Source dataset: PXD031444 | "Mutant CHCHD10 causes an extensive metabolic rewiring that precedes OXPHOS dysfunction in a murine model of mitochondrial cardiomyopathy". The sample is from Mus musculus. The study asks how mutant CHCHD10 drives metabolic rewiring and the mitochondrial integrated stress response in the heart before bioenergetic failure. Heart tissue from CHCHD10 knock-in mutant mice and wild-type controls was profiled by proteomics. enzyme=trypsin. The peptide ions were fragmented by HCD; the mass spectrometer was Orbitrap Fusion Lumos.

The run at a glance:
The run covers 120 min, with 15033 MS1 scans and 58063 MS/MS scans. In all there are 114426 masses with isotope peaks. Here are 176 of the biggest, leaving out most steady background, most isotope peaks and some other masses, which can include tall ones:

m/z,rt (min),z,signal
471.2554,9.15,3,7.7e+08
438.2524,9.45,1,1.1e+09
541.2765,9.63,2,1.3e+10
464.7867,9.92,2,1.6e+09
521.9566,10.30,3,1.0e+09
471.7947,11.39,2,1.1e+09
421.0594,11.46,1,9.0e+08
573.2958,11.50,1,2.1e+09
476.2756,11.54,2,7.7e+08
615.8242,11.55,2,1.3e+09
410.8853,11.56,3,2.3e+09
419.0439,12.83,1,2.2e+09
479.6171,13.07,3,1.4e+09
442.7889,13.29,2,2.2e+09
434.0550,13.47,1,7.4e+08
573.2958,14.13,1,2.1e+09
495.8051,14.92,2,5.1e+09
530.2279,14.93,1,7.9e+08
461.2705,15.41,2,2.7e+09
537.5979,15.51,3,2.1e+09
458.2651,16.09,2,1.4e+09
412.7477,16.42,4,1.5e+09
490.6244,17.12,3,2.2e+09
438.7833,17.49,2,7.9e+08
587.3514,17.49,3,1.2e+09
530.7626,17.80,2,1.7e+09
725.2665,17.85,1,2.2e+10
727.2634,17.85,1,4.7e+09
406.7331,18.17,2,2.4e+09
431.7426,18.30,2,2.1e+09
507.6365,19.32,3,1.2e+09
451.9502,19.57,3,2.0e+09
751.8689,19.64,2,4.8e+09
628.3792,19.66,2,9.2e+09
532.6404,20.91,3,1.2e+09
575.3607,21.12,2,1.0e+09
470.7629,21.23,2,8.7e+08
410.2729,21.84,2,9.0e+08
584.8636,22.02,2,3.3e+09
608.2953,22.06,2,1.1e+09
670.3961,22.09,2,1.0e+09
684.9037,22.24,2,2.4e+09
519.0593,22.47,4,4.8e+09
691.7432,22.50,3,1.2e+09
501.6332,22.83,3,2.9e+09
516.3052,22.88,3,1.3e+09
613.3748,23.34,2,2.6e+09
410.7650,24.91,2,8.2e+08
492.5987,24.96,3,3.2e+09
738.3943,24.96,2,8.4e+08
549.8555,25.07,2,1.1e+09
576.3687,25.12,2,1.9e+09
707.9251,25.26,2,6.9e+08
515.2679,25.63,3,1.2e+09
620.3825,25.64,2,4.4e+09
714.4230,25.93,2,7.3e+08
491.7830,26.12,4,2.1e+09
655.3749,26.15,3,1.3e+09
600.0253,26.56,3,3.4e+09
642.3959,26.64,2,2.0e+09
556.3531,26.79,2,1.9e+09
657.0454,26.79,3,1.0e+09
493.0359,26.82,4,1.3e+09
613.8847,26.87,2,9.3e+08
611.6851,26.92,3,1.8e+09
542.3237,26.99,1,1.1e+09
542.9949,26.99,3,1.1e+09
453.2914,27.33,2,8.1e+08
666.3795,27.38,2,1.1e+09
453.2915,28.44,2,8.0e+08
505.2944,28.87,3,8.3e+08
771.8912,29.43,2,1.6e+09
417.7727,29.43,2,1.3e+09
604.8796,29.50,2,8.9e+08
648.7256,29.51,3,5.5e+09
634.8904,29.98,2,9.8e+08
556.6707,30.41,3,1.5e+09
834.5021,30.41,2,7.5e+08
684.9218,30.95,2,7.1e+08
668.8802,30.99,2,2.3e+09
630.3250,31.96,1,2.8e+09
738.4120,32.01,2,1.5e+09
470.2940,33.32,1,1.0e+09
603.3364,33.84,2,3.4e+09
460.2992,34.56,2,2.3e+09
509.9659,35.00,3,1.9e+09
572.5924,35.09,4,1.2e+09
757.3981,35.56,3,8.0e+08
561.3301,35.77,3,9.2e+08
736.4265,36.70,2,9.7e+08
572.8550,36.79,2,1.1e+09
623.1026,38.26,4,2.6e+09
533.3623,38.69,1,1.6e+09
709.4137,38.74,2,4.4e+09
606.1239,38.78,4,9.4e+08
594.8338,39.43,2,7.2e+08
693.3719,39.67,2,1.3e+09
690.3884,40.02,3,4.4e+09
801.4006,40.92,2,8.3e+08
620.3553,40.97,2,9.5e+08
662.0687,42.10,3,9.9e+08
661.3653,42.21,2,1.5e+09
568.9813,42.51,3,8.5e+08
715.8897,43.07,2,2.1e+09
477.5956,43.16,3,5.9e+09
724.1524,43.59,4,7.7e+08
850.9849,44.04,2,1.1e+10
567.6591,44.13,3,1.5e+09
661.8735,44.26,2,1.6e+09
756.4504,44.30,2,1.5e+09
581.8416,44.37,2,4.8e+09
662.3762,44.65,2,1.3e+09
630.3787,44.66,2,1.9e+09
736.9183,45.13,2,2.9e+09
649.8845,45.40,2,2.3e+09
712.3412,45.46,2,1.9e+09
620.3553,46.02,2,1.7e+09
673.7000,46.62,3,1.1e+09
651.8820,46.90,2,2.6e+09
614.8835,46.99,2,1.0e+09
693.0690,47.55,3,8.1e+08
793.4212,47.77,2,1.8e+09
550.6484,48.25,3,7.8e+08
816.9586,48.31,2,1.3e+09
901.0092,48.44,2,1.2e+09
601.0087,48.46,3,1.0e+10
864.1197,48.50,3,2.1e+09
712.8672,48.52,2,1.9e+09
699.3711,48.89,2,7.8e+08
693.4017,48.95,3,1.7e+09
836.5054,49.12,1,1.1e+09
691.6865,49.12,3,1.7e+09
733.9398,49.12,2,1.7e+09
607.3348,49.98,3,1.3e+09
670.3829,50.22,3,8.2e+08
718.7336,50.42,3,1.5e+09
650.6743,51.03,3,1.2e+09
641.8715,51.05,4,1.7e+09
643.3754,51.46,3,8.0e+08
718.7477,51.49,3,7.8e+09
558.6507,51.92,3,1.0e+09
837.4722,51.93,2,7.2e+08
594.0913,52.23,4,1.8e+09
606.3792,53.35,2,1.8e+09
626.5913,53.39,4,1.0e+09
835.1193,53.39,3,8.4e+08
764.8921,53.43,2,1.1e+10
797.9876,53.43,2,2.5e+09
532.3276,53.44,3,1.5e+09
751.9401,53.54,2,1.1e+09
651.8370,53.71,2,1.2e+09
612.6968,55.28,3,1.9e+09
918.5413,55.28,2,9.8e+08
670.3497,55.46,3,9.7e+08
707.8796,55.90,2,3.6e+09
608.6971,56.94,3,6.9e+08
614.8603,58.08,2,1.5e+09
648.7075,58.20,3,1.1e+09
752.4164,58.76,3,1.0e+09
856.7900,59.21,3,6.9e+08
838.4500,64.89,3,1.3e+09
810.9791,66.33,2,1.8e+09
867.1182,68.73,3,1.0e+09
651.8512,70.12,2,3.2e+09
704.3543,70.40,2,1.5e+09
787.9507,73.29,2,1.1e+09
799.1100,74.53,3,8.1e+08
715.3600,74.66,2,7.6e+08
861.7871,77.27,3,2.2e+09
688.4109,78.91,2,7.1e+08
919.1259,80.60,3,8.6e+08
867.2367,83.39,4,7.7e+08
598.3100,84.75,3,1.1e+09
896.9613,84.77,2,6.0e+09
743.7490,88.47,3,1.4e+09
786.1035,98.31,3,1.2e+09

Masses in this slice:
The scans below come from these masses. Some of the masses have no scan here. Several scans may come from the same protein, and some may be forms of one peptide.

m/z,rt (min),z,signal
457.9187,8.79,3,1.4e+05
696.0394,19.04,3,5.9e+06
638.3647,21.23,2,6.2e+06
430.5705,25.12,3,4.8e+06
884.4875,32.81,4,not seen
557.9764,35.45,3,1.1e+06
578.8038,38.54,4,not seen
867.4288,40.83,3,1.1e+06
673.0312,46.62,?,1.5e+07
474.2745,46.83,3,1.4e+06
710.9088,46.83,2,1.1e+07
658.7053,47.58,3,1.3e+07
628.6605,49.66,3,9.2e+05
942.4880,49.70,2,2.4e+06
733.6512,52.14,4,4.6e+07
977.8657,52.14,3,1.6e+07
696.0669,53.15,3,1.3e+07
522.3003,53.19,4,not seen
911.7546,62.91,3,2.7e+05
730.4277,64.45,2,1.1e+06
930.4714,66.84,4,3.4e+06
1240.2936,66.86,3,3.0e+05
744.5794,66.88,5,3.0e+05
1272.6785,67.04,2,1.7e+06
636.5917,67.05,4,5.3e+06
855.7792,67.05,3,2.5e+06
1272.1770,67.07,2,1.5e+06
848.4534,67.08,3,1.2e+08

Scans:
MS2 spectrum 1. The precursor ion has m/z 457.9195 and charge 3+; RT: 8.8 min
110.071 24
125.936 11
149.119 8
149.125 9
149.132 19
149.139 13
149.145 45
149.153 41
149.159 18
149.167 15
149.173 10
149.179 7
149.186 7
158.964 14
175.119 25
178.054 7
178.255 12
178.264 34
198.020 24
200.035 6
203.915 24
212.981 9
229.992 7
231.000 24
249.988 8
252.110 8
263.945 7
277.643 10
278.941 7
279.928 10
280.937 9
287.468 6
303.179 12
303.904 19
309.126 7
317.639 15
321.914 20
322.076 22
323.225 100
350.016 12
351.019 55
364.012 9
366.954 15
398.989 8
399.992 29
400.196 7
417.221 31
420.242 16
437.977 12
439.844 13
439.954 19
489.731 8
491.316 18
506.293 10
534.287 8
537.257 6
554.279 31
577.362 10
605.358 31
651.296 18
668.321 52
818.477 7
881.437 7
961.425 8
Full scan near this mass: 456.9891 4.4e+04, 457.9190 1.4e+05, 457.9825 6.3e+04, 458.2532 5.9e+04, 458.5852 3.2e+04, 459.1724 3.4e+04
Ions assigned: 110.07 is H immonium | 175.12 is y1+ | 277.64 is y4++ | 303.18 is y2+ | 400.20 is y3-NH3+ | 417.22 is y3+ | 491.32 is b2+ | 537.26 is y4-NH3+ | 554.28 is y4+ | 577.36 is a3+ | 605.36 is b3+ | 651.30 is y5-NH3+ | 668.32 is y5+ | 818.48 is b5+ | 881.44 is y7+
Peptide matches:
1) [TMTpro]-VSNVNHNQR (firm, 99%)

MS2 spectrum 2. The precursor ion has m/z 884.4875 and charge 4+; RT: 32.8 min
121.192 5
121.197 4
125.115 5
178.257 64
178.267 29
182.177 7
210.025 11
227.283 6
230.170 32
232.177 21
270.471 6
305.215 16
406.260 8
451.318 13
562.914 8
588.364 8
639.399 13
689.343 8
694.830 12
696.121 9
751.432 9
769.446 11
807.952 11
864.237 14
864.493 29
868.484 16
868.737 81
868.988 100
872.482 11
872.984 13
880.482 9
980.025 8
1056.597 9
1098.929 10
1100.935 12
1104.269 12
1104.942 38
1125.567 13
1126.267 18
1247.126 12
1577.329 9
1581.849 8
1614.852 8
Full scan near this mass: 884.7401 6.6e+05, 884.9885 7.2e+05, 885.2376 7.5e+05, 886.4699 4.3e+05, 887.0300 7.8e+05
Ions assigned: 305.22 is intact tag | 406.26 is b1+ | 451.32 is y1+ | 588.36 is b3-CH4SO+ | 639.40 is y3+ | 751.43 is b4+ | 807.95 is y10++ | 864.49 is y11++ | 868.48 is parent-CH4SO++++ | 1125.57 is y8+
Peptide matches:
1) [TMTpro]-TM[Oxidation]VVHEK[TMTpro]QDDLGK[TMTpro]GGNEESTK[TMTpro] (good, 90%)

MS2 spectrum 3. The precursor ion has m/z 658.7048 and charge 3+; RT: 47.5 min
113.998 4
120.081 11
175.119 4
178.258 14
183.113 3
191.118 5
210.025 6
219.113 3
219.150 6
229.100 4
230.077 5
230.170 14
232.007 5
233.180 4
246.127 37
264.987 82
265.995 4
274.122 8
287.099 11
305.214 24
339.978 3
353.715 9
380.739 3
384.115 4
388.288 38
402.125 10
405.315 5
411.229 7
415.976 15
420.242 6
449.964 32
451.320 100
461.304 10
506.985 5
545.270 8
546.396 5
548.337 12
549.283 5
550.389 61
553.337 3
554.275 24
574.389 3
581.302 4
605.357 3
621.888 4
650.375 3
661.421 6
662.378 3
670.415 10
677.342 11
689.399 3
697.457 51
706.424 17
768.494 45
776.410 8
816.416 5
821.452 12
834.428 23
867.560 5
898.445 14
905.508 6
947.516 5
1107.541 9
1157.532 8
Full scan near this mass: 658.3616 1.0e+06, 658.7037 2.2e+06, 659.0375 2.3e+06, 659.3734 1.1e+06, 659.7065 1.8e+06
Ions assigned: 120.08 is F immonium | 191.12 is internal AF-CO | 219.11 is internal AF | 230.08 is internal DGG | 246.13 is a2+ | 274.12 is b2+ | 287.10 is internal DGGG | 305.21 is intact tag | 353.72 is b3++ | 411.23 is b4++ | 451.32 is y1+ | 545.27 is b8-H2O++ | 546.40 is internal LK[TMTpro] | 548.34 is internal K[TMTpro]D | 550.39 is y2+ | 554.28 is b8++ | 605.36 is y12+++ | 661.42 is internal LK[TMTpro]D | 662.38 is internal K[TMTpro]DGG | 689.40 is b3-NH3+ | 697.46 is y3+ | 706.42 is b3+ | 768.49 is y4+ | 821.45 is b4+ | 867.56 is y5+ | 1107.54 is b8+
Peptide matches:
1) C[Carbamidomethyl]LK[TMTpro]DGGGDVAFVK[TMTpro] (firm, 99%)

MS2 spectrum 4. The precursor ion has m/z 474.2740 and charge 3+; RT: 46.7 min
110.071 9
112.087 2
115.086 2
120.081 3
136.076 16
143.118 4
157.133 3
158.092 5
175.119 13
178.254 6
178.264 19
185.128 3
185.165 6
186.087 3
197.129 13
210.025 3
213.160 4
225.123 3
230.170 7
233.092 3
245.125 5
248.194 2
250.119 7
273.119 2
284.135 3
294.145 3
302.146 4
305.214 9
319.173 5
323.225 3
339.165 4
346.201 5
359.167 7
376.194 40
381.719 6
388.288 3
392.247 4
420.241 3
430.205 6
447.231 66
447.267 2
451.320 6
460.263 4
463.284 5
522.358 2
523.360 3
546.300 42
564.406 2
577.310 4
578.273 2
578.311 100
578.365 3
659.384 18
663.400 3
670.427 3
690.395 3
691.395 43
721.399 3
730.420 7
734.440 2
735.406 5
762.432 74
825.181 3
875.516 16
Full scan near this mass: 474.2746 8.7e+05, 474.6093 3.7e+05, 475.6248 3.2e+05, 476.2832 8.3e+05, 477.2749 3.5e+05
Ions assigned: 112.09 is R-NH3 immonium | 157.13 is internal IA-CO | 158.09 is y1-NH3+ | 175.12 is y1+ | 185.13 is internal IA | 185.17 is internal LV-CO | 186.09 is internal AGG | 213.16 is internal LV | 245.13 is y2-NH3+ | 273.12 is internal AGGS | 302.15 is y3-NH3+ | 305.21 is intact tag | 319.17 is y3+ | 359.17 is y4-NH3+ | 376.19 is y4+ | 392.25 is b1+ | 430.21 is y5-NH3+ | 447.23 is y5+ | 463.28 is b2+ | 546.30 is y6+ | 578.31 is b3+ | 659.38 is y7+ | 663.40 is a4+ | 691.40 is b4+ | 730.42 is y8+ | 734.44 is a5+ | 762.43 is b5+ | 875.52 is b6+
Peptide matches:
1) [TMTpro]-SADIALVAGGSR (firm, 99%)

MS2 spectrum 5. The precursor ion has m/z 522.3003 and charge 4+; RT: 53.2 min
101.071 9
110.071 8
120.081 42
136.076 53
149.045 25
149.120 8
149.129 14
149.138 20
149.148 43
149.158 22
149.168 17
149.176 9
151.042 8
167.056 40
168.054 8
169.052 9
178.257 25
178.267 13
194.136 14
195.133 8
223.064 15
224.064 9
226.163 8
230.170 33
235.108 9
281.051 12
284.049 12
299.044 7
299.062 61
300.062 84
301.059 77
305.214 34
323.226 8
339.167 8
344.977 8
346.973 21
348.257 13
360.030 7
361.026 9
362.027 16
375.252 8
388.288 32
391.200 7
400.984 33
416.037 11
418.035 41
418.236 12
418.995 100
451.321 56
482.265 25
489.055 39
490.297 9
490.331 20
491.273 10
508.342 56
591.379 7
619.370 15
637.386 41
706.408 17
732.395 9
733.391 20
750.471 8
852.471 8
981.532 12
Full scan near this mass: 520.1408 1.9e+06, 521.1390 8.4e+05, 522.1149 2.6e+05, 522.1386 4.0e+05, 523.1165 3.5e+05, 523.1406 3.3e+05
Ions assigned: 101.07 is Q immonium | 120.08 is F immonium | 226.16 is y1++ | 305.21 is intact tag | 418.24 is b5-H2O++ | 451.32 is y1+ | 482.27 is b6-H2O++ | 490.33 is b2+ | 491.27 is b6++ | 508.34 is y2+ | 591.38 is b3+ | 619.37 is y3-H2O+ | 637.39 is y3+ | 706.41 is b4+ | 750.47 is y4+ | 981.53 is b6+
Peptide matches:
1) K[TMTpro]GTDFQLNQLEGK[TMTpro] (good, 95%)

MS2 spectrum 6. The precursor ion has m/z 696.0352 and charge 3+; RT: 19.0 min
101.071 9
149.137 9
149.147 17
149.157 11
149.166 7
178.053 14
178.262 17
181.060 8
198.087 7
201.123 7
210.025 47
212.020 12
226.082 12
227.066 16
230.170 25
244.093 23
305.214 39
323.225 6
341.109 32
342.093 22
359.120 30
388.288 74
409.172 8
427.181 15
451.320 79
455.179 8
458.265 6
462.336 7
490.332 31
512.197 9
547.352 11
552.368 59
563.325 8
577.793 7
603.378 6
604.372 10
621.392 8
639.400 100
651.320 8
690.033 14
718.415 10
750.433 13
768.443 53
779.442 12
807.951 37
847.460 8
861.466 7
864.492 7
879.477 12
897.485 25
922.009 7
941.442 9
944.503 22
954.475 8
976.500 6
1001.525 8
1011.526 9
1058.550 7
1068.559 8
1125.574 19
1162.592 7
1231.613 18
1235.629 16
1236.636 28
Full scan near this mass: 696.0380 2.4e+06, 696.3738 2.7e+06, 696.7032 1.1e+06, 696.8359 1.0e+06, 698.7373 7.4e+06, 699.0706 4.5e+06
Relative to scan 2, the neutral mass is about 1448.84 Da lighter. The peaks in common include that scan's y1+, y3+, y8+, y10++ and y11++.
Ions assigned: 101.07 is a1+ | 226.08 is b2-H2O+ | 227.07 is b2-NH3+ | 244.09 is b2+ | 305.21 is intact tag | 341.11 is b3-H2O+ | 342.09 is b3-NH3+ | 359.12 is b3+ | 451.32 is y1+ | 455.18 is b4-NH3+ | 462.34 is internal GK[TMTpro]-CO | 490.33 is internal GK[TMTpro] | 512.20 is b5-NH3+ | 547.35 is internal GK[TMTpro]G | 552.37 is y2+ | 604.37 is internal GK[TMTpro]GG | 621.39 is y3-H2O+ | 639.40 is y3+ | 651.32 is b10-NH3++ | 690.03 is parent-H2O+++ | 750.43 is y4-H2O+ | 768.44 is y4+ | 779.44 is y9++ | 807.95 is y10++ | 864.49 is y11++ | 879.48 is y5-H2O+ | 897.49 is y5+ | 922.01 is y12++ | 944.50 is b6-NH3+ | 1001.53 is b7-NH3+ | 1011.53 is y6+ | 1058.55 is b8-NH3+ | 1068.56 is y7+ | 1125.57 is y8+
Peptide matches:
1) QDDLGK[TMTpro]GGNEESTK[TMTpro] (firm, 99%)

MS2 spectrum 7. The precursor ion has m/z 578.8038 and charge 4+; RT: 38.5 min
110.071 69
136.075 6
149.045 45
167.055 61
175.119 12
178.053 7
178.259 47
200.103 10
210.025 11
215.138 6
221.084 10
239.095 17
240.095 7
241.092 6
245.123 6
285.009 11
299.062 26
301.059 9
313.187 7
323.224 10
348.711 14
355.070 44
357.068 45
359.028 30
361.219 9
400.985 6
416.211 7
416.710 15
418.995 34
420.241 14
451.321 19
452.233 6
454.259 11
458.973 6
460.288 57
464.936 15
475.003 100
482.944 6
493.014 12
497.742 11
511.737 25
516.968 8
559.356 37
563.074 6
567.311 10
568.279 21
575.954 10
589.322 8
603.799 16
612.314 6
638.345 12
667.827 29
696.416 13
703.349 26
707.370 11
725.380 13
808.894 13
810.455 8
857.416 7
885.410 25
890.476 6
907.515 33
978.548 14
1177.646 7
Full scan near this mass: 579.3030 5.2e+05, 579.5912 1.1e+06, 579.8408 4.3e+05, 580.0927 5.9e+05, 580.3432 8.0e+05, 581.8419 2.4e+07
Ions assigned: 110.07 is H immonium | 175.12 is y1+ | 200.10 is internal AQ | 245.12 is y2-NH3+ | 313.19 is internal LAQ | 348.71 is y6++ | 361.22 is y3+ | 420.24 is b1+ | 454.26 is y8++ | 460.29 is y4+ | 511.74 is b6++ | 559.36 is y5+ | 567.31 is b2+ | 568.28 is b7++ | 589.32 is y11++ | 603.80 is b8++ | 638.35 is b3+ | 667.83 is b9++ | 696.42 is y6+ | 703.35 is b10++ | 707.37 is b4-H2O+ | 725.38 is b4+ | 808.89 is b12++ | 810.46 is y7+ | 857.42 is a5+ | 885.41 is b5+ | 890.48 is y8-NH3+ | 907.52 is y8+ | 978.55 is y9+ | 1177.65 is y11+
Peptide matches:
1) [TMTpro]-DFASC[Carbamidomethyl]HLAQAPNHVVVSR (firm, 99%)

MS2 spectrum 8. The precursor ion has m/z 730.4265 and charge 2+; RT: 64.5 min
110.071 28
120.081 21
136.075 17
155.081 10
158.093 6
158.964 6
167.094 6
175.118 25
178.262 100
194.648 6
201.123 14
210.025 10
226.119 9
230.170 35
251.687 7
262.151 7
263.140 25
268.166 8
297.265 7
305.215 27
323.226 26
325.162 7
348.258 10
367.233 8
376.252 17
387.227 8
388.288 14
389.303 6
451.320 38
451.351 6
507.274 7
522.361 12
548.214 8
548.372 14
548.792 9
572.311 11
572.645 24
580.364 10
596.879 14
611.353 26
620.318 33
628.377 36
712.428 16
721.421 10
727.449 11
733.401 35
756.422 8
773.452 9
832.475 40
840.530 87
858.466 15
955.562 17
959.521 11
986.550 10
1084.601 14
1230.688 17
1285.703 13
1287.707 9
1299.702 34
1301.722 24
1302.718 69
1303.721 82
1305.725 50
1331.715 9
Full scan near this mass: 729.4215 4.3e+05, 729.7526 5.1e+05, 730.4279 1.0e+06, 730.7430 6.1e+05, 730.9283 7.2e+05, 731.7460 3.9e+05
Ions assigned: 158.09 is y1-NH3+ | 175.12 is y1+ | 262.15 is y2+ | 268.17 is internal PGL | 305.22 is intact tag | 348.26 is a1+ | 367.23 is internal LVPG | 376.25 is b1+ | 611.35 is y6-NH3+ | 620.32 is b3+ | 628.38 is y6+ | 721.42 is parent-H2O++ | 727.45 is y7+ | 733.40 is b4+ | 832.48 is b5+ | 840.53 is y8+ | 955.56 is y9+ | 986.55 is b7+ | 1084.60 is y10+
Peptide matches:
1) [TMTpro]-AEDLVPGLVSR (firm, 99%)

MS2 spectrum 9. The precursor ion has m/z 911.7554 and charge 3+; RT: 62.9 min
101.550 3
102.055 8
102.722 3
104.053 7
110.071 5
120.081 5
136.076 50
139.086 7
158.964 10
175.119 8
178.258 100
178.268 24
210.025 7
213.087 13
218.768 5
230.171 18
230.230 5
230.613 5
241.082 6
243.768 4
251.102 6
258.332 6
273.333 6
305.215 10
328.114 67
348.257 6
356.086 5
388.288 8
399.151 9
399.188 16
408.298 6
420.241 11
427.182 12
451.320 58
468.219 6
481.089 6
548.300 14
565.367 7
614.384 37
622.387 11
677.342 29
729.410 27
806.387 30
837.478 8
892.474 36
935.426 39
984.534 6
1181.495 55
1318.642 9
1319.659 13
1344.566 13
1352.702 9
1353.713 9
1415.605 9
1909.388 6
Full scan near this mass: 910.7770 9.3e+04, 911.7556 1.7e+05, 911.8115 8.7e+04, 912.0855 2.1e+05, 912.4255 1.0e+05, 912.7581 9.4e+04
Ions assigned: 102.06 is E immonium | 104.05 is M immonium | 136.08 is Y immonium | 213.09 is internal PD | 305.22 is intact tag | 328.11 is internal PDD | 399.15 is internal APDD | 420.24 is b1+ | 427.18 is internal PDDV | 451.32 is y1+ | 548.30 is b2+ | 614.38 is y2+ | 677.34 is b3+ | 729.41 is y3+ | 806.39 is b4+ | 892.47 is y4+ | 935.43 is b5+ | 1181.50 is b7+ | 1318.64 is y8+ | 1344.57 is b8+ | 1415.61 is b9+
Peptide matches:
1) [TMTpro]-DQEEEMDYAPDDVYDYK[TMTpro] (firm, 99%)

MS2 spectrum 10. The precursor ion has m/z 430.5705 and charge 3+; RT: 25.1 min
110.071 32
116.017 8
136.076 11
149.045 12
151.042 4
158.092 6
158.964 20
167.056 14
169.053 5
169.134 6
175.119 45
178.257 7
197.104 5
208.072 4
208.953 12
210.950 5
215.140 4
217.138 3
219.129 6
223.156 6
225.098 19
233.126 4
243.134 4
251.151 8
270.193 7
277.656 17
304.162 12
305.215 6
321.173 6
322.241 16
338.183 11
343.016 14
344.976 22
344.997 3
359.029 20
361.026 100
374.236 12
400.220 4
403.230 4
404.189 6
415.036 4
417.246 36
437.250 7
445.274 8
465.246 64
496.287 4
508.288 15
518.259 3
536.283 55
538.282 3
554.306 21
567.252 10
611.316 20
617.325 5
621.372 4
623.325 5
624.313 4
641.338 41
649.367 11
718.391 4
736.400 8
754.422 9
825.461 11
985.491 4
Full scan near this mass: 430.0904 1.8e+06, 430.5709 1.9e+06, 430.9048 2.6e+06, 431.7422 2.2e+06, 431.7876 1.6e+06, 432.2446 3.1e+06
Ions assigned: 110.07 is H immonium | 158.09 is y1-NH3+ | 175.12 is y1+ | 197.10 is internal SH-CO | 215.14 is internal LE-CO | 223.16 is internal HL-CO | 225.10 is internal SH | 243.13 is internal LE | 251.15 is internal HL | 277.66 is y4++ | 304.16 is y2+ | 305.22 is intact tag | 321.17 is y5++ | 338.18 is internal LSH | 400.22 is y3-NH3+ | 417.25 is y3+ | 437.25 is a1+ | 465.25 is b1+ | 508.29 is a2+ | 536.28 is b2+ | 554.31 is y4+ | 621.37 is a3+ | 623.33 is y5-H2O+ | 624.31 is y5-NH3+ | 641.34 is y5+ | 649.37 is b3+ | 718.39 is b4-H2O+ | 736.40 is b4+ | 754.42 is y6+ | 825.46 is y7+
Peptide matches:
1) [TMTpro]-C[Carbamidomethyl]ALSHLER (firm, 99%)

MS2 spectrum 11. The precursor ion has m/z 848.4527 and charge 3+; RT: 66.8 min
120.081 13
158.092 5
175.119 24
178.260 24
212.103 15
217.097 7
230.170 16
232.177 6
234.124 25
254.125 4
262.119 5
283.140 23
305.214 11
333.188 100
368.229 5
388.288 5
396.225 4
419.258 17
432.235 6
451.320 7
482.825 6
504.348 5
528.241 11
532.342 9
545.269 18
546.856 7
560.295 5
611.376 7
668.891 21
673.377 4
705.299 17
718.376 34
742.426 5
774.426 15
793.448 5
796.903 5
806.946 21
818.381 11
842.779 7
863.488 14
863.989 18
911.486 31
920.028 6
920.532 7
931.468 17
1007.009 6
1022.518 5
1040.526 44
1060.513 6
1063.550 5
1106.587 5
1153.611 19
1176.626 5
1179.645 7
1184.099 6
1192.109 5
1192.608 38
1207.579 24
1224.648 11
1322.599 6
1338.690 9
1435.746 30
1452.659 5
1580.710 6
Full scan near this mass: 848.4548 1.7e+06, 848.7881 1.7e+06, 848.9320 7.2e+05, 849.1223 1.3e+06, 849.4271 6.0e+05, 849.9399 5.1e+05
Ions assigned: 120.08 is F immonium | 158.09 is y1-NH3+ | 175.12 is y1+ | 305.21 is intact tag | 333.19 is y3+ | 419.26 is b1+ | 482.83 is b3++ | 504.35 is a2+ | 528.24 is y5-NH3+ | 532.34 is b2+ | 545.27 is y5+ | 546.86 is b4++ | 611.38 is b5++ | 668.89 is b6++ | 705.30 is y6+ | 742.43 is b7++ | 806.95 is b8++ | 818.38 is y7+ | 842.78 is parent-NH3+++ | 863.49 is b9++ | 863.99 is b9++ iso1 | 920.03 is b10++ | 920.53 is b10++ iso1 | 931.47 is y8+ | 1060.51 is y9+ | 1207.58 is y10+ | 1322.60 is y11+
Peptide matches:
1) [TMTpro]-NLK[TMTpro]QEDFELLC[Carbamidomethyl]PDGTR (firm, 99%)

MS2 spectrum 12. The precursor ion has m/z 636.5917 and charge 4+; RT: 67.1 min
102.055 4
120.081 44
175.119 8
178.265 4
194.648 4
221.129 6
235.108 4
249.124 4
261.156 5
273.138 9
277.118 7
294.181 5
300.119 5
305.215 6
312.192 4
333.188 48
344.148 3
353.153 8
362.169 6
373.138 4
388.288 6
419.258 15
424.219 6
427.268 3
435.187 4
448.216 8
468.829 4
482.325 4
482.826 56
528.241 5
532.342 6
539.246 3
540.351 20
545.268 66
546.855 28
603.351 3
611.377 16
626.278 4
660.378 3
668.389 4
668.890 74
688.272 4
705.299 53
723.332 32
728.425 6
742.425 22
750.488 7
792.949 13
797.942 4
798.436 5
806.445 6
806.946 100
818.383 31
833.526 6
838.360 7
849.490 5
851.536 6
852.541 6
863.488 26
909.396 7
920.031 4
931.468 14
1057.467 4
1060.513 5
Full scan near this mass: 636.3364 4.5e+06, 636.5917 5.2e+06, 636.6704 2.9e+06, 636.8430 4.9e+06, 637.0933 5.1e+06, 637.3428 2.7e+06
The same neutral mass as scan 11, at another charge and at about the same time. Recurring here: that scan's b10++, y1+, y3+, y5+, y6+, y7+, y8+ and y9+.
Ions assigned: 102.06 is E immonium | 120.08 is F immonium | 175.12 is y1+ | 249.12 is internal FE-CO | 273.14 is y5++ | 277.12 is internal FE | 305.22 is intact tag | 333.19 is y3+ | 344.15 is y6-H2O++ | 353.15 is y6++ | 373.14 is internal QED | 419.26 is b1+ | 448.22 is y4+ | 482.83 is b3++ | 528.24 is y5-NH3+ | 532.34 is b2+ | 545.27 is y5+ | 546.86 is b4++ | 611.38 is b5++ | 660.38 is b6-NH3++ | 668.89 is b6++ | 688.27 is y6-NH3+ | 705.30 is y6+ | 742.43 is b7++ | 797.94 is b8-H2O++ | 798.44 is b8-NH3++ | 806.95 is b8++ | 818.38 is y7+ | 863.49 is b9++ | 920.03 is b10++ | 931.47 is y8+ | 1060.51 is y9+
Peptide matches:
1) [TMTpro]-NLK[TMTpro]QEDFELLC[Carbamidomethyl]PDGTR (firm, 99%)

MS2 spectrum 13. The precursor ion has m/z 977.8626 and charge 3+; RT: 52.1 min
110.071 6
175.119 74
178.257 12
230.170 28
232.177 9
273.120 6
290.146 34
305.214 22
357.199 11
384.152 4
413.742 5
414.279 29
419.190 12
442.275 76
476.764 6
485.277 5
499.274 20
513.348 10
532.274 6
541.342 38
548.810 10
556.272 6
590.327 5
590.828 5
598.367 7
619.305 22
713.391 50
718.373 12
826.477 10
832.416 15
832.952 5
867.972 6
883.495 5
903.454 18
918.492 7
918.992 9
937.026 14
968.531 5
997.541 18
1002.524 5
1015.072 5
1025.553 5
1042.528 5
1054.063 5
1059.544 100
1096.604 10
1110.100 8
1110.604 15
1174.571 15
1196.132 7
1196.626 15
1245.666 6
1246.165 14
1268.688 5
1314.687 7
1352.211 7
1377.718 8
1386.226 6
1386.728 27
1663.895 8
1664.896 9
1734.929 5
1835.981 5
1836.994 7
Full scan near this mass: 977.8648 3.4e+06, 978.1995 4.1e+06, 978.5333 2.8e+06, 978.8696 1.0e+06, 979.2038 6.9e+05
Ions assigned: 110.07 is H immonium | 175.12 is y1+ | 273.12 is y2-NH3+ | 290.15 is y2+ | 305.21 is intact tag | 357.20 is b4++ | 413.74 is b5++ | 414.28 is a1+ | 419.19 is y3+ | 442.28 is b1+ | 499.27 is b7++ | 513.35 is a2+ | 532.27 is y4+ | 541.34 is b2+ | 548.81 is b8++ | 590.33 is b9-H2O++ | 590.83 is b9-H2O++ iso1 | 598.37 is b3+ | 619.31 is y5+ | 713.39 is b4+ | 718.37 is y6+ | 826.48 is b5+ | 832.42 is y7+ | 867.97 is y14++ | 883.50 is b6+ | 903.45 is y8+ | 918.49 is y15++ | 918.99 is y15++ iso1 | 937.03 is b13++ | 997.54 is b7+ | 1002.52 is y9+ | 1015.07 is b15++ | 1059.54 is y10+ | 1096.60 is b8+ | 1110.10 is y19++ | 1110.60 is y19++ iso1 | 1174.57 is y11+ | 1196.13 is y21++ | 1196.63 is y21++ iso1 | 1245.67 is y22++ | 1246.17 is y22++ iso1 | 1268.69 is b10+ | 1663.90 is y13+ | 1664.90 is y13+ iso1 | 1734.93 is y14+ | 1835.98 is y15+ | 1836.99 is y15+ iso1
Peptide matches:
1) [TMTpro]-HVGDLGNVTAGK[TMTpro]DGVANVSIEDR (firm, 99%)

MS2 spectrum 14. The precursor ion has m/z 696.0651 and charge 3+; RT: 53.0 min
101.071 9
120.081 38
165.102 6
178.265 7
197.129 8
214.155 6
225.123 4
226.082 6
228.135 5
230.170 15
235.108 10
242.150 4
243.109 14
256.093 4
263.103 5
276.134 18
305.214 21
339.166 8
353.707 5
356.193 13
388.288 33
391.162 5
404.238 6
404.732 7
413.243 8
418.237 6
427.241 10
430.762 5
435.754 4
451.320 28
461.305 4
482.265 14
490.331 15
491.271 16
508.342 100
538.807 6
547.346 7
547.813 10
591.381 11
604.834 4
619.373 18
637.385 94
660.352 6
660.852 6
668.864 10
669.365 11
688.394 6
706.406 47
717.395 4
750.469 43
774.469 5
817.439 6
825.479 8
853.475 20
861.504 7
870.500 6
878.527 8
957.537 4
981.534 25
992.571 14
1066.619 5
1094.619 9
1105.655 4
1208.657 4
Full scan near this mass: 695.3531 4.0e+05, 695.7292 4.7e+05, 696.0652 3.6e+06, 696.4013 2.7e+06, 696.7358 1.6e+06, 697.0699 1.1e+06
Same neutral mass as scan 5, in a different charge state and at about the same time. The peaks in common include scan 5's b3+, b4+, b6+, b6++, y1+, y2+, y3+ and y4+.
Ions assigned: 101.07 is Q immonium | 120.08 is F immonium | 214.16 is internal QL-CO | 228.14 is internal LN | 235.11 is internal DF-CO | 242.15 is internal QL | 243.11 is internal NQ | 263.10 is internal DF | 276.13 is internal FQ | 305.21 is intact tag | 353.71 is b4++ | 356.19 is internal QLN | 391.16 is internal DFQ | 418.24 is b5-H2O++ | 427.24 is b5++ | 430.76 is y5-H2O++ | 451.32 is y1+ | 482.27 is b6-H2O++ | 490.33 is b2+ | 491.27 is b6++ | 508.34 is y2+ | 538.81 is b7-H2O++ | 547.81 is b7++ | 591.38 is b3+ | 604.83 is b8++ | 619.37 is y3-H2O+ | 637.39 is y3+ | 660.35 is b9-NH3++ | 660.85 is b9-NH3++ iso1 | 668.86 is b9++ | 669.37 is b9++ iso1 | 688.39 is b4-H2O+ | 706.41 is b4+ | 750.47 is y4+ | 825.48 is a5+ | 853.48 is b5+ | 861.50 is y5-NH3+ | 878.53 is y5+ | 981.53 is b6+ | 992.57 is y6+ | 1066.62 is a7+ | 1094.62 is b7+ | 1105.66 is y7+ | 1208.66 is b8+
Peptide matches:
1) K[TMTpro]GTDFQLNQLEGK[TMTpro] (good, 95%)
2) [TMTpro]-KGTDFQLNQLEGK[TMTpro] (speculative, 5%)
Too few site-determining ions to place the modification firmly.

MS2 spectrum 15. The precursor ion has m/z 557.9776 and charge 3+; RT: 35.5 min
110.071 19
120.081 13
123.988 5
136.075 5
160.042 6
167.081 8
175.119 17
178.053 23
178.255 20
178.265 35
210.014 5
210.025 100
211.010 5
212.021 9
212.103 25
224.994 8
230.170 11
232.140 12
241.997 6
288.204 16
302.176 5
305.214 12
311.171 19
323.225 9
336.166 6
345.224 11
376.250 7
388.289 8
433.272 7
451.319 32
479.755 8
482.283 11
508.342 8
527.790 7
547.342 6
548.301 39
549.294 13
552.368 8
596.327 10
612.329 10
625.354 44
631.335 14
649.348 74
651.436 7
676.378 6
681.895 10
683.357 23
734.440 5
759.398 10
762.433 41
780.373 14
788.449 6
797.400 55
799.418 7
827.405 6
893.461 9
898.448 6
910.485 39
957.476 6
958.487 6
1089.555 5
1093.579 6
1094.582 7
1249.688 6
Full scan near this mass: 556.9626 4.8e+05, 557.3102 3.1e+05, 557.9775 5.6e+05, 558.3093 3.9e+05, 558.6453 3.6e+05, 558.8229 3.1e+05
Ions assigned: 110.07 is H immonium | 175.12 is y1+ | 232.14 is y2+ | 305.21 is intact tag | 345.22 is y3+ | 376.25 is b1+ | 433.27 is b2+ | 482.28 is y4+ | 548.30 is b3+ | 596.33 is y5+ | 631.34 is b4-H2O+ | 649.35 is b4+ | 683.36 is y6+ | 734.44 is a5+ | 762.43 is b5+ | 780.37 is y7-NH3+ | 797.40 is y7+ | 893.46 is y8-NH3+ | 910.49 is y8+
Peptide matches:
1) [TMTpro]-AGDTILNSNHIGR (firm, 99%)

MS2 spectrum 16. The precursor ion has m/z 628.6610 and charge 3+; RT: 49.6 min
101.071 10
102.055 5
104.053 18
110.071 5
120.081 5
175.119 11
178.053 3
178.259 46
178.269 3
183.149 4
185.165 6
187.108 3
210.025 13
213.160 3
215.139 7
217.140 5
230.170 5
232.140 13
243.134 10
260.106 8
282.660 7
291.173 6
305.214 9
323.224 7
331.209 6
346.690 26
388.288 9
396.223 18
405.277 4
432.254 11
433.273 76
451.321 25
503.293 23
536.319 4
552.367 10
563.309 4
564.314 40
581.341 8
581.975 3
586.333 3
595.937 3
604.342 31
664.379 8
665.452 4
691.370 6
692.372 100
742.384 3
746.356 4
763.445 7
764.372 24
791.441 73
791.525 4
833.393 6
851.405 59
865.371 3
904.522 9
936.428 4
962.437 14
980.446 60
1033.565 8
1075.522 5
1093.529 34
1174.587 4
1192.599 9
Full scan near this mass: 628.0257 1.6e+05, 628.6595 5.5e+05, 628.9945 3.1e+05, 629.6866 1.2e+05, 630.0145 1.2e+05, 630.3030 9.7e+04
Ions assigned: 101.07 is Q immonium | 102.06 is E immonium | 104.05 is M immonium | 175.12 is y1+ | 185.17 is internal VL-CO | 213.16 is internal VL | 215.14 is internal LE-CO | 232.14 is y2+ | 243.13 is internal LE | 260.11 is internal MQ | 305.21 is intact tag | 331.21 is y3+ | 405.28 is a1+ | 432.25 is y4+ | 433.27 is b1+ | 503.29 is y5+ | 536.32 is a2+ | 564.31 is b2+ | 586.33 is y6-H2O+ | 604.34 is y6+ | 664.38 is a3+ | 692.37 is b3+ | 746.36 is y7-H2O+ | 763.45 is a4+ | 764.37 is y7+ | 791.44 is b4+ | 833.39 is y8-H2O+ | 851.41 is y8+ | 904.52 is b5+ | 962.44 is y9-H2O+ | 980.45 is y9+ | 1033.57 is b6+ | 1075.52 is y10-H2O+ | 1093.53 is y10+ | 1174.59 is y11-H2O+ | 1192.60 is y11+
Peptide matches:
1) [TMTpro]-QMQVLESC[Carbamidomethyl]TATVGR (firm, 99%)

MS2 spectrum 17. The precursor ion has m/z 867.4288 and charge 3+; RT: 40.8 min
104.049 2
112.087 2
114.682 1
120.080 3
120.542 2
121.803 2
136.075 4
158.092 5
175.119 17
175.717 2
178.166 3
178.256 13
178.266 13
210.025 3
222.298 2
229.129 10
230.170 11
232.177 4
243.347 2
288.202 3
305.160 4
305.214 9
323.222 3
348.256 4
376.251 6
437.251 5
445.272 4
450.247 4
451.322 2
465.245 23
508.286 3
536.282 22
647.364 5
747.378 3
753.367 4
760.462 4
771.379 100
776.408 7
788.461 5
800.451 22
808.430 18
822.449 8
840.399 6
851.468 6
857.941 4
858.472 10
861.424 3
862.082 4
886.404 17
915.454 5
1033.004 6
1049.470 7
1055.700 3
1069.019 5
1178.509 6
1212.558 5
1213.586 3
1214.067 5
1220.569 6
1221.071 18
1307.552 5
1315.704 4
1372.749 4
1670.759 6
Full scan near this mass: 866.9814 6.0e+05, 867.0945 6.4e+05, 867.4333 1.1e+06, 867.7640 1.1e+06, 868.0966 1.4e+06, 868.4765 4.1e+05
Ions assigned: 112.09 is R-NH3 immonium | 120.08 is F immonium | 136.08 is Y immonium | 158.09 is y1-NH3+ | 175.12 is y1+ | 305.16 is y2-NH3+ | 305.21 is intact tag | 437.25 is a1+ | 450.25 is y4+ | 465.25 is b1+ | 508.29 is a2+ | 536.28 is b2+ | 647.36 is b6++ | 747.38 is b4+ | 753.37 is y7-H2O+ | 771.38 is y7+ | 776.41 is b8++ | 857.94 is b9++ | 861.42 is b5+ | 886.40 is y8+ | 915.45 is b10++ | 1033.00 is y15++ | 1049.47 is y9+ | 1178.51 is y10+ | 1213.59 is b16++ | 1307.55 is y11+
Peptide matches:
1) [TMTpro]-C[Carbamidomethyl]APNNK[TMTpro]EEYN[Deamidated]GYTGAFR (firm, 99%)

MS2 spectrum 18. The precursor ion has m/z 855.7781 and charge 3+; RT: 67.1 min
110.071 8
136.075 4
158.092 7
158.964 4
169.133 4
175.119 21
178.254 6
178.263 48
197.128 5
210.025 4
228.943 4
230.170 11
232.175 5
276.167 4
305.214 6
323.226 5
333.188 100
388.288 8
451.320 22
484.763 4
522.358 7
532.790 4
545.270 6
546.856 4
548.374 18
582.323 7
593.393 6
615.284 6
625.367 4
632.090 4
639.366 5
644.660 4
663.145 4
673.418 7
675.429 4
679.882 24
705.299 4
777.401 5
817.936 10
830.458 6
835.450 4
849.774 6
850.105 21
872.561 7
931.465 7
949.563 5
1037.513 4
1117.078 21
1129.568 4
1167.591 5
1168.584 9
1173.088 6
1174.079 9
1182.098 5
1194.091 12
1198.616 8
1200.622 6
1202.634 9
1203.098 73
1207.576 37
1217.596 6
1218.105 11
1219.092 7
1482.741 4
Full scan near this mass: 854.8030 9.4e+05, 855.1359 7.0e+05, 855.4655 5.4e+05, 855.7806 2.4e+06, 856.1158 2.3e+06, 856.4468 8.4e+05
Relative to scan 12, the neutral mass is about 21.97 Da heavier. The peaks in common include that scan's b4++, y1+, y3+, y5+, y6+ and y8+. Moved by the same mass, divided by the ion's charge: scan 12's b6++ to 679.88, b8++ to 817.94.
Ions assigned: 158.09 is y1-NH3+ | 175.12 is y1+ | 276.17 is y2+ | 305.21 is intact tag | 333.19 is y3+ | 545.27 is y5+ | 546.86 is b4++ | 679.88 is b6++ | 705.30 is y6+ | 817.94 is b8++ | 849.77 is parent-H2O+++ | 850.11 is parent-NH3+++ | 931.47 is y8+ | 1117.08 is b13++ | 1207.58 is y10+
Peptide matches:
1) [TMTpro]-NLK[TMTpro]QEDFELLC[Carbamidomethyl]PDGTR plus a sodium ion in place of a proton (+21.982 Da), site not determined (good, 90%)

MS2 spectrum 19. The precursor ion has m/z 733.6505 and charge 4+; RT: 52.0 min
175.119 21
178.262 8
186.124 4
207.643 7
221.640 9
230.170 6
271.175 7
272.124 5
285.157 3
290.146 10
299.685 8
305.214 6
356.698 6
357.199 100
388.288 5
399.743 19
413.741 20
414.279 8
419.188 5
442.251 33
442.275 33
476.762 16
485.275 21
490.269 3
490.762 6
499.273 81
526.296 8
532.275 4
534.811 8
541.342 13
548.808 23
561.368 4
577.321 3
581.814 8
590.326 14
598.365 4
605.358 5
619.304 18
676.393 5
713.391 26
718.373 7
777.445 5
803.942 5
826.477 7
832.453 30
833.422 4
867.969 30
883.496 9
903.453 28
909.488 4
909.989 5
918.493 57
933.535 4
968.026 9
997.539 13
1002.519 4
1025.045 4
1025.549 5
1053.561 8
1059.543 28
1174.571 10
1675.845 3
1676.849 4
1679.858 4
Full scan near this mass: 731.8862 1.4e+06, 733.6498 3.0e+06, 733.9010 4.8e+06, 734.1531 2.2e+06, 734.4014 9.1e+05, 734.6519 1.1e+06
Same neutral mass as scan 13, at another charge and at about the same time. Recurring here: that scan's y5+, y6+, y8+, y9+, y10+, y11+, y14++ and y15++.
Ions assigned: 175.12 is y1+ | 221.64 is b1++ | 271.18 is b2++ | 272.12 is internal VGD | 285.16 is internal LGN | 290.15 is y2+ | 299.69 is b3++ | 305.21 is intact tag | 357.20 is b4++ | 413.74 is b5++ | 414.28 is a1+ | 419.19 is y3+ | 442.25 is b6++ | 442.28 is b1+ | 490.27 is b7-H2O++ | 490.76 is b7-NH3++ | 499.27 is b7++ | 532.28 is y4+ | 541.34 is b2+ | 548.81 is b8++ | 561.37 is internal AGK[TMTpro] | 590.33 is b9-H2O++ | 598.37 is b3+ | 605.36 is internal GK[TMTpro]D | 619.30 is y5+ | 676.39 is internal AGK[TMTpro]D | 713.39 is b4+ | 718.37 is y6+ | 803.94 is y12++ | 826.48 is b5+ | 832.45 is y13++ | 867.97 is y14++ | 883.50 is b6+ | 903.45 is y8+ | 909.49 is y15-H2O++ | 909.99 is y15-H2O++ iso1 | 918.49 is y15++ | 968.03 is y16++ | 997.54 is b7+ | 1002.52 is y9+ | 1025.05 is y17++ | 1025.55 is y17++ iso1 | 1053.56 is y18++ | 1059.54 is y10+ | 1174.57 is y11+
Peptide matches:
1) [TMTpro]-HVGDLGNVTAGK[TMTpro]DGVANVSIEDR (firm, 99%)

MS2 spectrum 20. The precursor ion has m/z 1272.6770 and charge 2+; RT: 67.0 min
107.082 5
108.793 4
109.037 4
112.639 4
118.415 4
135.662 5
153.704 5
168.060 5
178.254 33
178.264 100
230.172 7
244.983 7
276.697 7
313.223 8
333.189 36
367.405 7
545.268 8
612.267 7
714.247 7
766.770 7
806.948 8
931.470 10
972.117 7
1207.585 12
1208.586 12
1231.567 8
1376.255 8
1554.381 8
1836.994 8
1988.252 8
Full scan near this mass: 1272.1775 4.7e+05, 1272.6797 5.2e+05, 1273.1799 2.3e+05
Ions assigned: 333.19 is y3+ | 545.27 is y5+ | 806.95 is b8++ | 931.47 is y8+ | 1207.59 is y10+ | 1208.59 is y10+ iso1
Peptide matches:
1) [TMTpro]-NLK[TMTpro]QEDFELLC[Carbamidomethyl]PDGTR selected as M+1 (good, 85%)

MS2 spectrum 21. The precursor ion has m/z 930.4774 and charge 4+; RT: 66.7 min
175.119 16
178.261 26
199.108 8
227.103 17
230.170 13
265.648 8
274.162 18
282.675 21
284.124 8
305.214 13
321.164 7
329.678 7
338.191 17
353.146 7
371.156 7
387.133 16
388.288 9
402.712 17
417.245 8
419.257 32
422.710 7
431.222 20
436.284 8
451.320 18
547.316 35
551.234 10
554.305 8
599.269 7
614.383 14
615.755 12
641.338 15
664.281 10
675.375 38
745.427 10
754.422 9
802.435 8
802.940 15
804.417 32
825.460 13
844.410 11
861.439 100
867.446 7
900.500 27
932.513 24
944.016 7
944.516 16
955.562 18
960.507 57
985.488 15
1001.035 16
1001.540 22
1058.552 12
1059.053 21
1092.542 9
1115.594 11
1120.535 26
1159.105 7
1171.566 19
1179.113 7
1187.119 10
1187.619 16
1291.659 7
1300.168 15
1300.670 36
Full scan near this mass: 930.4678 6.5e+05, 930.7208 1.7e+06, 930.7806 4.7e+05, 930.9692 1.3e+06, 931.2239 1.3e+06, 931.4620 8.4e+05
Relative to scan 10, the neutral mass is about 2429.19 Da heavier. Shared peaks include that scan's y1+, y3+, y4+, y5+, y6+ and y7+.
Ions assigned: 175.12 is y1+ | 199.11 is internal PE-CO | 227.10 is internal PE | 284.12 is internal PEG | 305.21 is intact tag | 371.16 is internal PEGS | 387.13 is internal C[Carbamidomethyl]PE | 417.25 is y3+ | 419.26 is b1+ | 547.32 is b2+ | 554.31 is y4+ | 599.27 is internal PEGSID | 641.34 is y5+ | 675.38 is b3+ | 754.42 is y6+ | 802.44 is y10++ | 802.94 is y10++ iso1 | 804.42 is b4+ | 825.46 is y7+ | 844.41 is b5-NH3+ | 861.44 is b5+ | 900.50 is y12++ | 932.51 is a6+ | 944.02 is y13++ | 960.51 is b6+ | 985.49 is y8+ | 1001.04 is y14++ | 1001.54 is y14++ iso1 | 1058.55 is y15++ | 1059.05 is y15++ iso1 | 1092.54 is a7+ | 1120.54 is b7+ | 1171.57 is y9+ | 1187.12 is y18++ | 1187.62 is y18++ iso1 | 1291.66 is y20-NH3++ | 1300.17 is y20++ | 1300.67 is y20++ iso1
Peptide matches:
1) [TMTpro]-NQQEGVC[Carbamidomethyl]PEGSIDNSPVK[TMTpro]WC[Carbamidomethyl]ALSHLER (good, 90%)

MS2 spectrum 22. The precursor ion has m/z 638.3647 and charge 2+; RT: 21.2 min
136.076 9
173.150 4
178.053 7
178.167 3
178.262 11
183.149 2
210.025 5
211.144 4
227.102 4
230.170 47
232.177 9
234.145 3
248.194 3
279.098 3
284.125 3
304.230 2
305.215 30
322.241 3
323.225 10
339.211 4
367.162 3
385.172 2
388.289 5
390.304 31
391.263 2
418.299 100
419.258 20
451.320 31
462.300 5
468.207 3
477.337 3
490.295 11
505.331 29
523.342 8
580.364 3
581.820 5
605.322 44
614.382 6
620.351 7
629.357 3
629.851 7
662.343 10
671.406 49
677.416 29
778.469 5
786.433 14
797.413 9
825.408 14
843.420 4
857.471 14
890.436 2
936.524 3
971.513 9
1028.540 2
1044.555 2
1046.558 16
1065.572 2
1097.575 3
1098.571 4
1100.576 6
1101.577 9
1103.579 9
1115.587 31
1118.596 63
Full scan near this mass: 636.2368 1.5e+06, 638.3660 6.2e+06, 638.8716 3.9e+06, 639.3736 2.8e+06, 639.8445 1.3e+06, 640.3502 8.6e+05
Ions assigned: 183.15 is a2+ | 211.14 is b2+ | 305.22 is intact tag | 451.32 is y1+ | 580.36 is y2+ | 581.82 is y8++ | 629.36 is parent-H2O++ | 629.85 is parent-NH3++ | 677.42 is y3+ | 778.47 is y4+ | 825.41 is b8+ | 936.52 is y6+ | 1065.57 is y7+
Peptide matches:
1) LPEGTTPEK[TMTpro] (good, 85%)

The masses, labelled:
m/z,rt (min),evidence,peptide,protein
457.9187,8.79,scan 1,[TMTpro]-VSNVNHNQR,Mrpl2
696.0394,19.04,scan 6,QDDLGK[TMTpro]GGNEESTK[TMTpro],Sod1
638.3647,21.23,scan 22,LPEGTTPEK[TMTpro],Tf
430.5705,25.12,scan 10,[TMTpro]-C[Carbamidomethyl]ALSHLER,Tf
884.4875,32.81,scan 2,[TMTpro]-TM[Oxidation]VVHEK[TMTpro]QDDLGK[TMTpro]GGNEESTK[TMTpro],Sod1
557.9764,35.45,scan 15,[TMTpro]-AGDTILNSNHIGR,Mrpl2
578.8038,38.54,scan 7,[TMTpro]-DFASC[Carbamidomethyl]HLAQAPNHVVVSR,Tf
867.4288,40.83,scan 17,[TMTpro]-C[Carbamidomethyl]APNNK[TMTpro]EEYN[Deamidated]GYTGAFR,Tf
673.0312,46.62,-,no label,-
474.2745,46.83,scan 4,[TMTpro]-SADIALVAGGSR,Mrpl2
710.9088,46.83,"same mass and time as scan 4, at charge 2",[TMTpro]-SADIALVAGGSR,Mrpl2
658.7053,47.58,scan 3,C[Carbamidomethyl]LK[TMTpro]DGGGDVAFVK[TMTpro],Tf
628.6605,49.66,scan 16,[TMTpro]-QMQVLESC[Carbamidomethyl]TATVGR,Mrpl2
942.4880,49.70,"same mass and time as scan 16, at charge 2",[TMTpro]-QMQVLESC[Carbamidomethyl]TATVGR,Mrpl2
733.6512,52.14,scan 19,[TMTpro]-HVGDLGNVTAGK[TMTpro]DGVANVSIEDR,Sod1
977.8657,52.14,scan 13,[TMTpro]-HVGDLGNVTAGK[TMTpro]DGVANVSIEDR,Sod1
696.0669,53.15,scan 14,K[TMTpro]GTDFQLNQLEGK[TMTpro] (site uncertain),Tf
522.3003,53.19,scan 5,K[TMTpro]GTDFQLNQLEGK[TMTpro],Tf
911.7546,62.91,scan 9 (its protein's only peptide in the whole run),[TMTpro]-DQEEEMDYAPDDVYDYK[TMTpro],Paf1 (rests on one peptide)
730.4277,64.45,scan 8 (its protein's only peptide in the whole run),[TMTpro]-AEDLVPGLVSR,Trmt2a (rests on one peptide)
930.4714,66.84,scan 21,[TMTpro]-NQQEGVC[Carbamidomethyl]PEGSIDNSPVK[TMTpro]WC[Carbamidomethyl]ALSHLER,Tf
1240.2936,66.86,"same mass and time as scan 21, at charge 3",[TMTpro]-NQQEGVC[Carbamidomethyl]PEGSIDNSPVK[TMTpro]WC[Carbamidomethyl]ALSHLER,Tf
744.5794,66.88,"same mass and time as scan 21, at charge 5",[TMTpro]-NQQEGVC[Carbamidomethyl]PEGSIDNSPVK[TMTpro]WC[Carbamidomethyl]ALSHLER,Tf
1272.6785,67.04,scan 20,[TMTpro]-NLK[TMTpro]QEDFELLC[Carbamidomethyl]PDGTR selected as M+1,Tf
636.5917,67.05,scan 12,[TMTpro]-NLK[TMTpro]QEDFELLC[Carbamidomethyl]PDGTR,Tf
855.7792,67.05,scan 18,[TMTpro]-NLK[TMTpro]QEDFELLC[Carbamidomethyl]PDGTR with a sodium ion in place of a proton (+21.982 Da); the site is not settled,Tf
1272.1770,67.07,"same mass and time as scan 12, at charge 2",[TMTpro]-NLK[TMTpro]QEDFELLC[Carbamidomethyl]PDGTR,Tf
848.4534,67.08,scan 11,[TMTpro]-NLK[TMTpro]QEDFELLC[Carbamidomethyl]PDGTR,Tf

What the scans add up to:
- Scans 1, 4, 15 and 16: 4 peptides of Large ribosomal subunit protein uL2m (Mrpl2, Q9D773). These scans cover residues 137-148, 160-172 and 234-256 of its 306 residues.
- Scans 2, 6, 13 and 19: 3 peptides of Superoxide dismutase [Cu-Zn] (Sod1, P08228). These scans cover residues 81-103 and 117-137 of its 154 residues.
- Scans 3, 5, 7, 10, 11, 12, 14, 17, 18, 20, 21 and 22: 8 peptides of Serotransferrin (Tf, Q921I1). These scans cover residues 122-134, 213-225, 344-370, 526-542, 573-588, 593-610 and 659-667 of its 697 residues.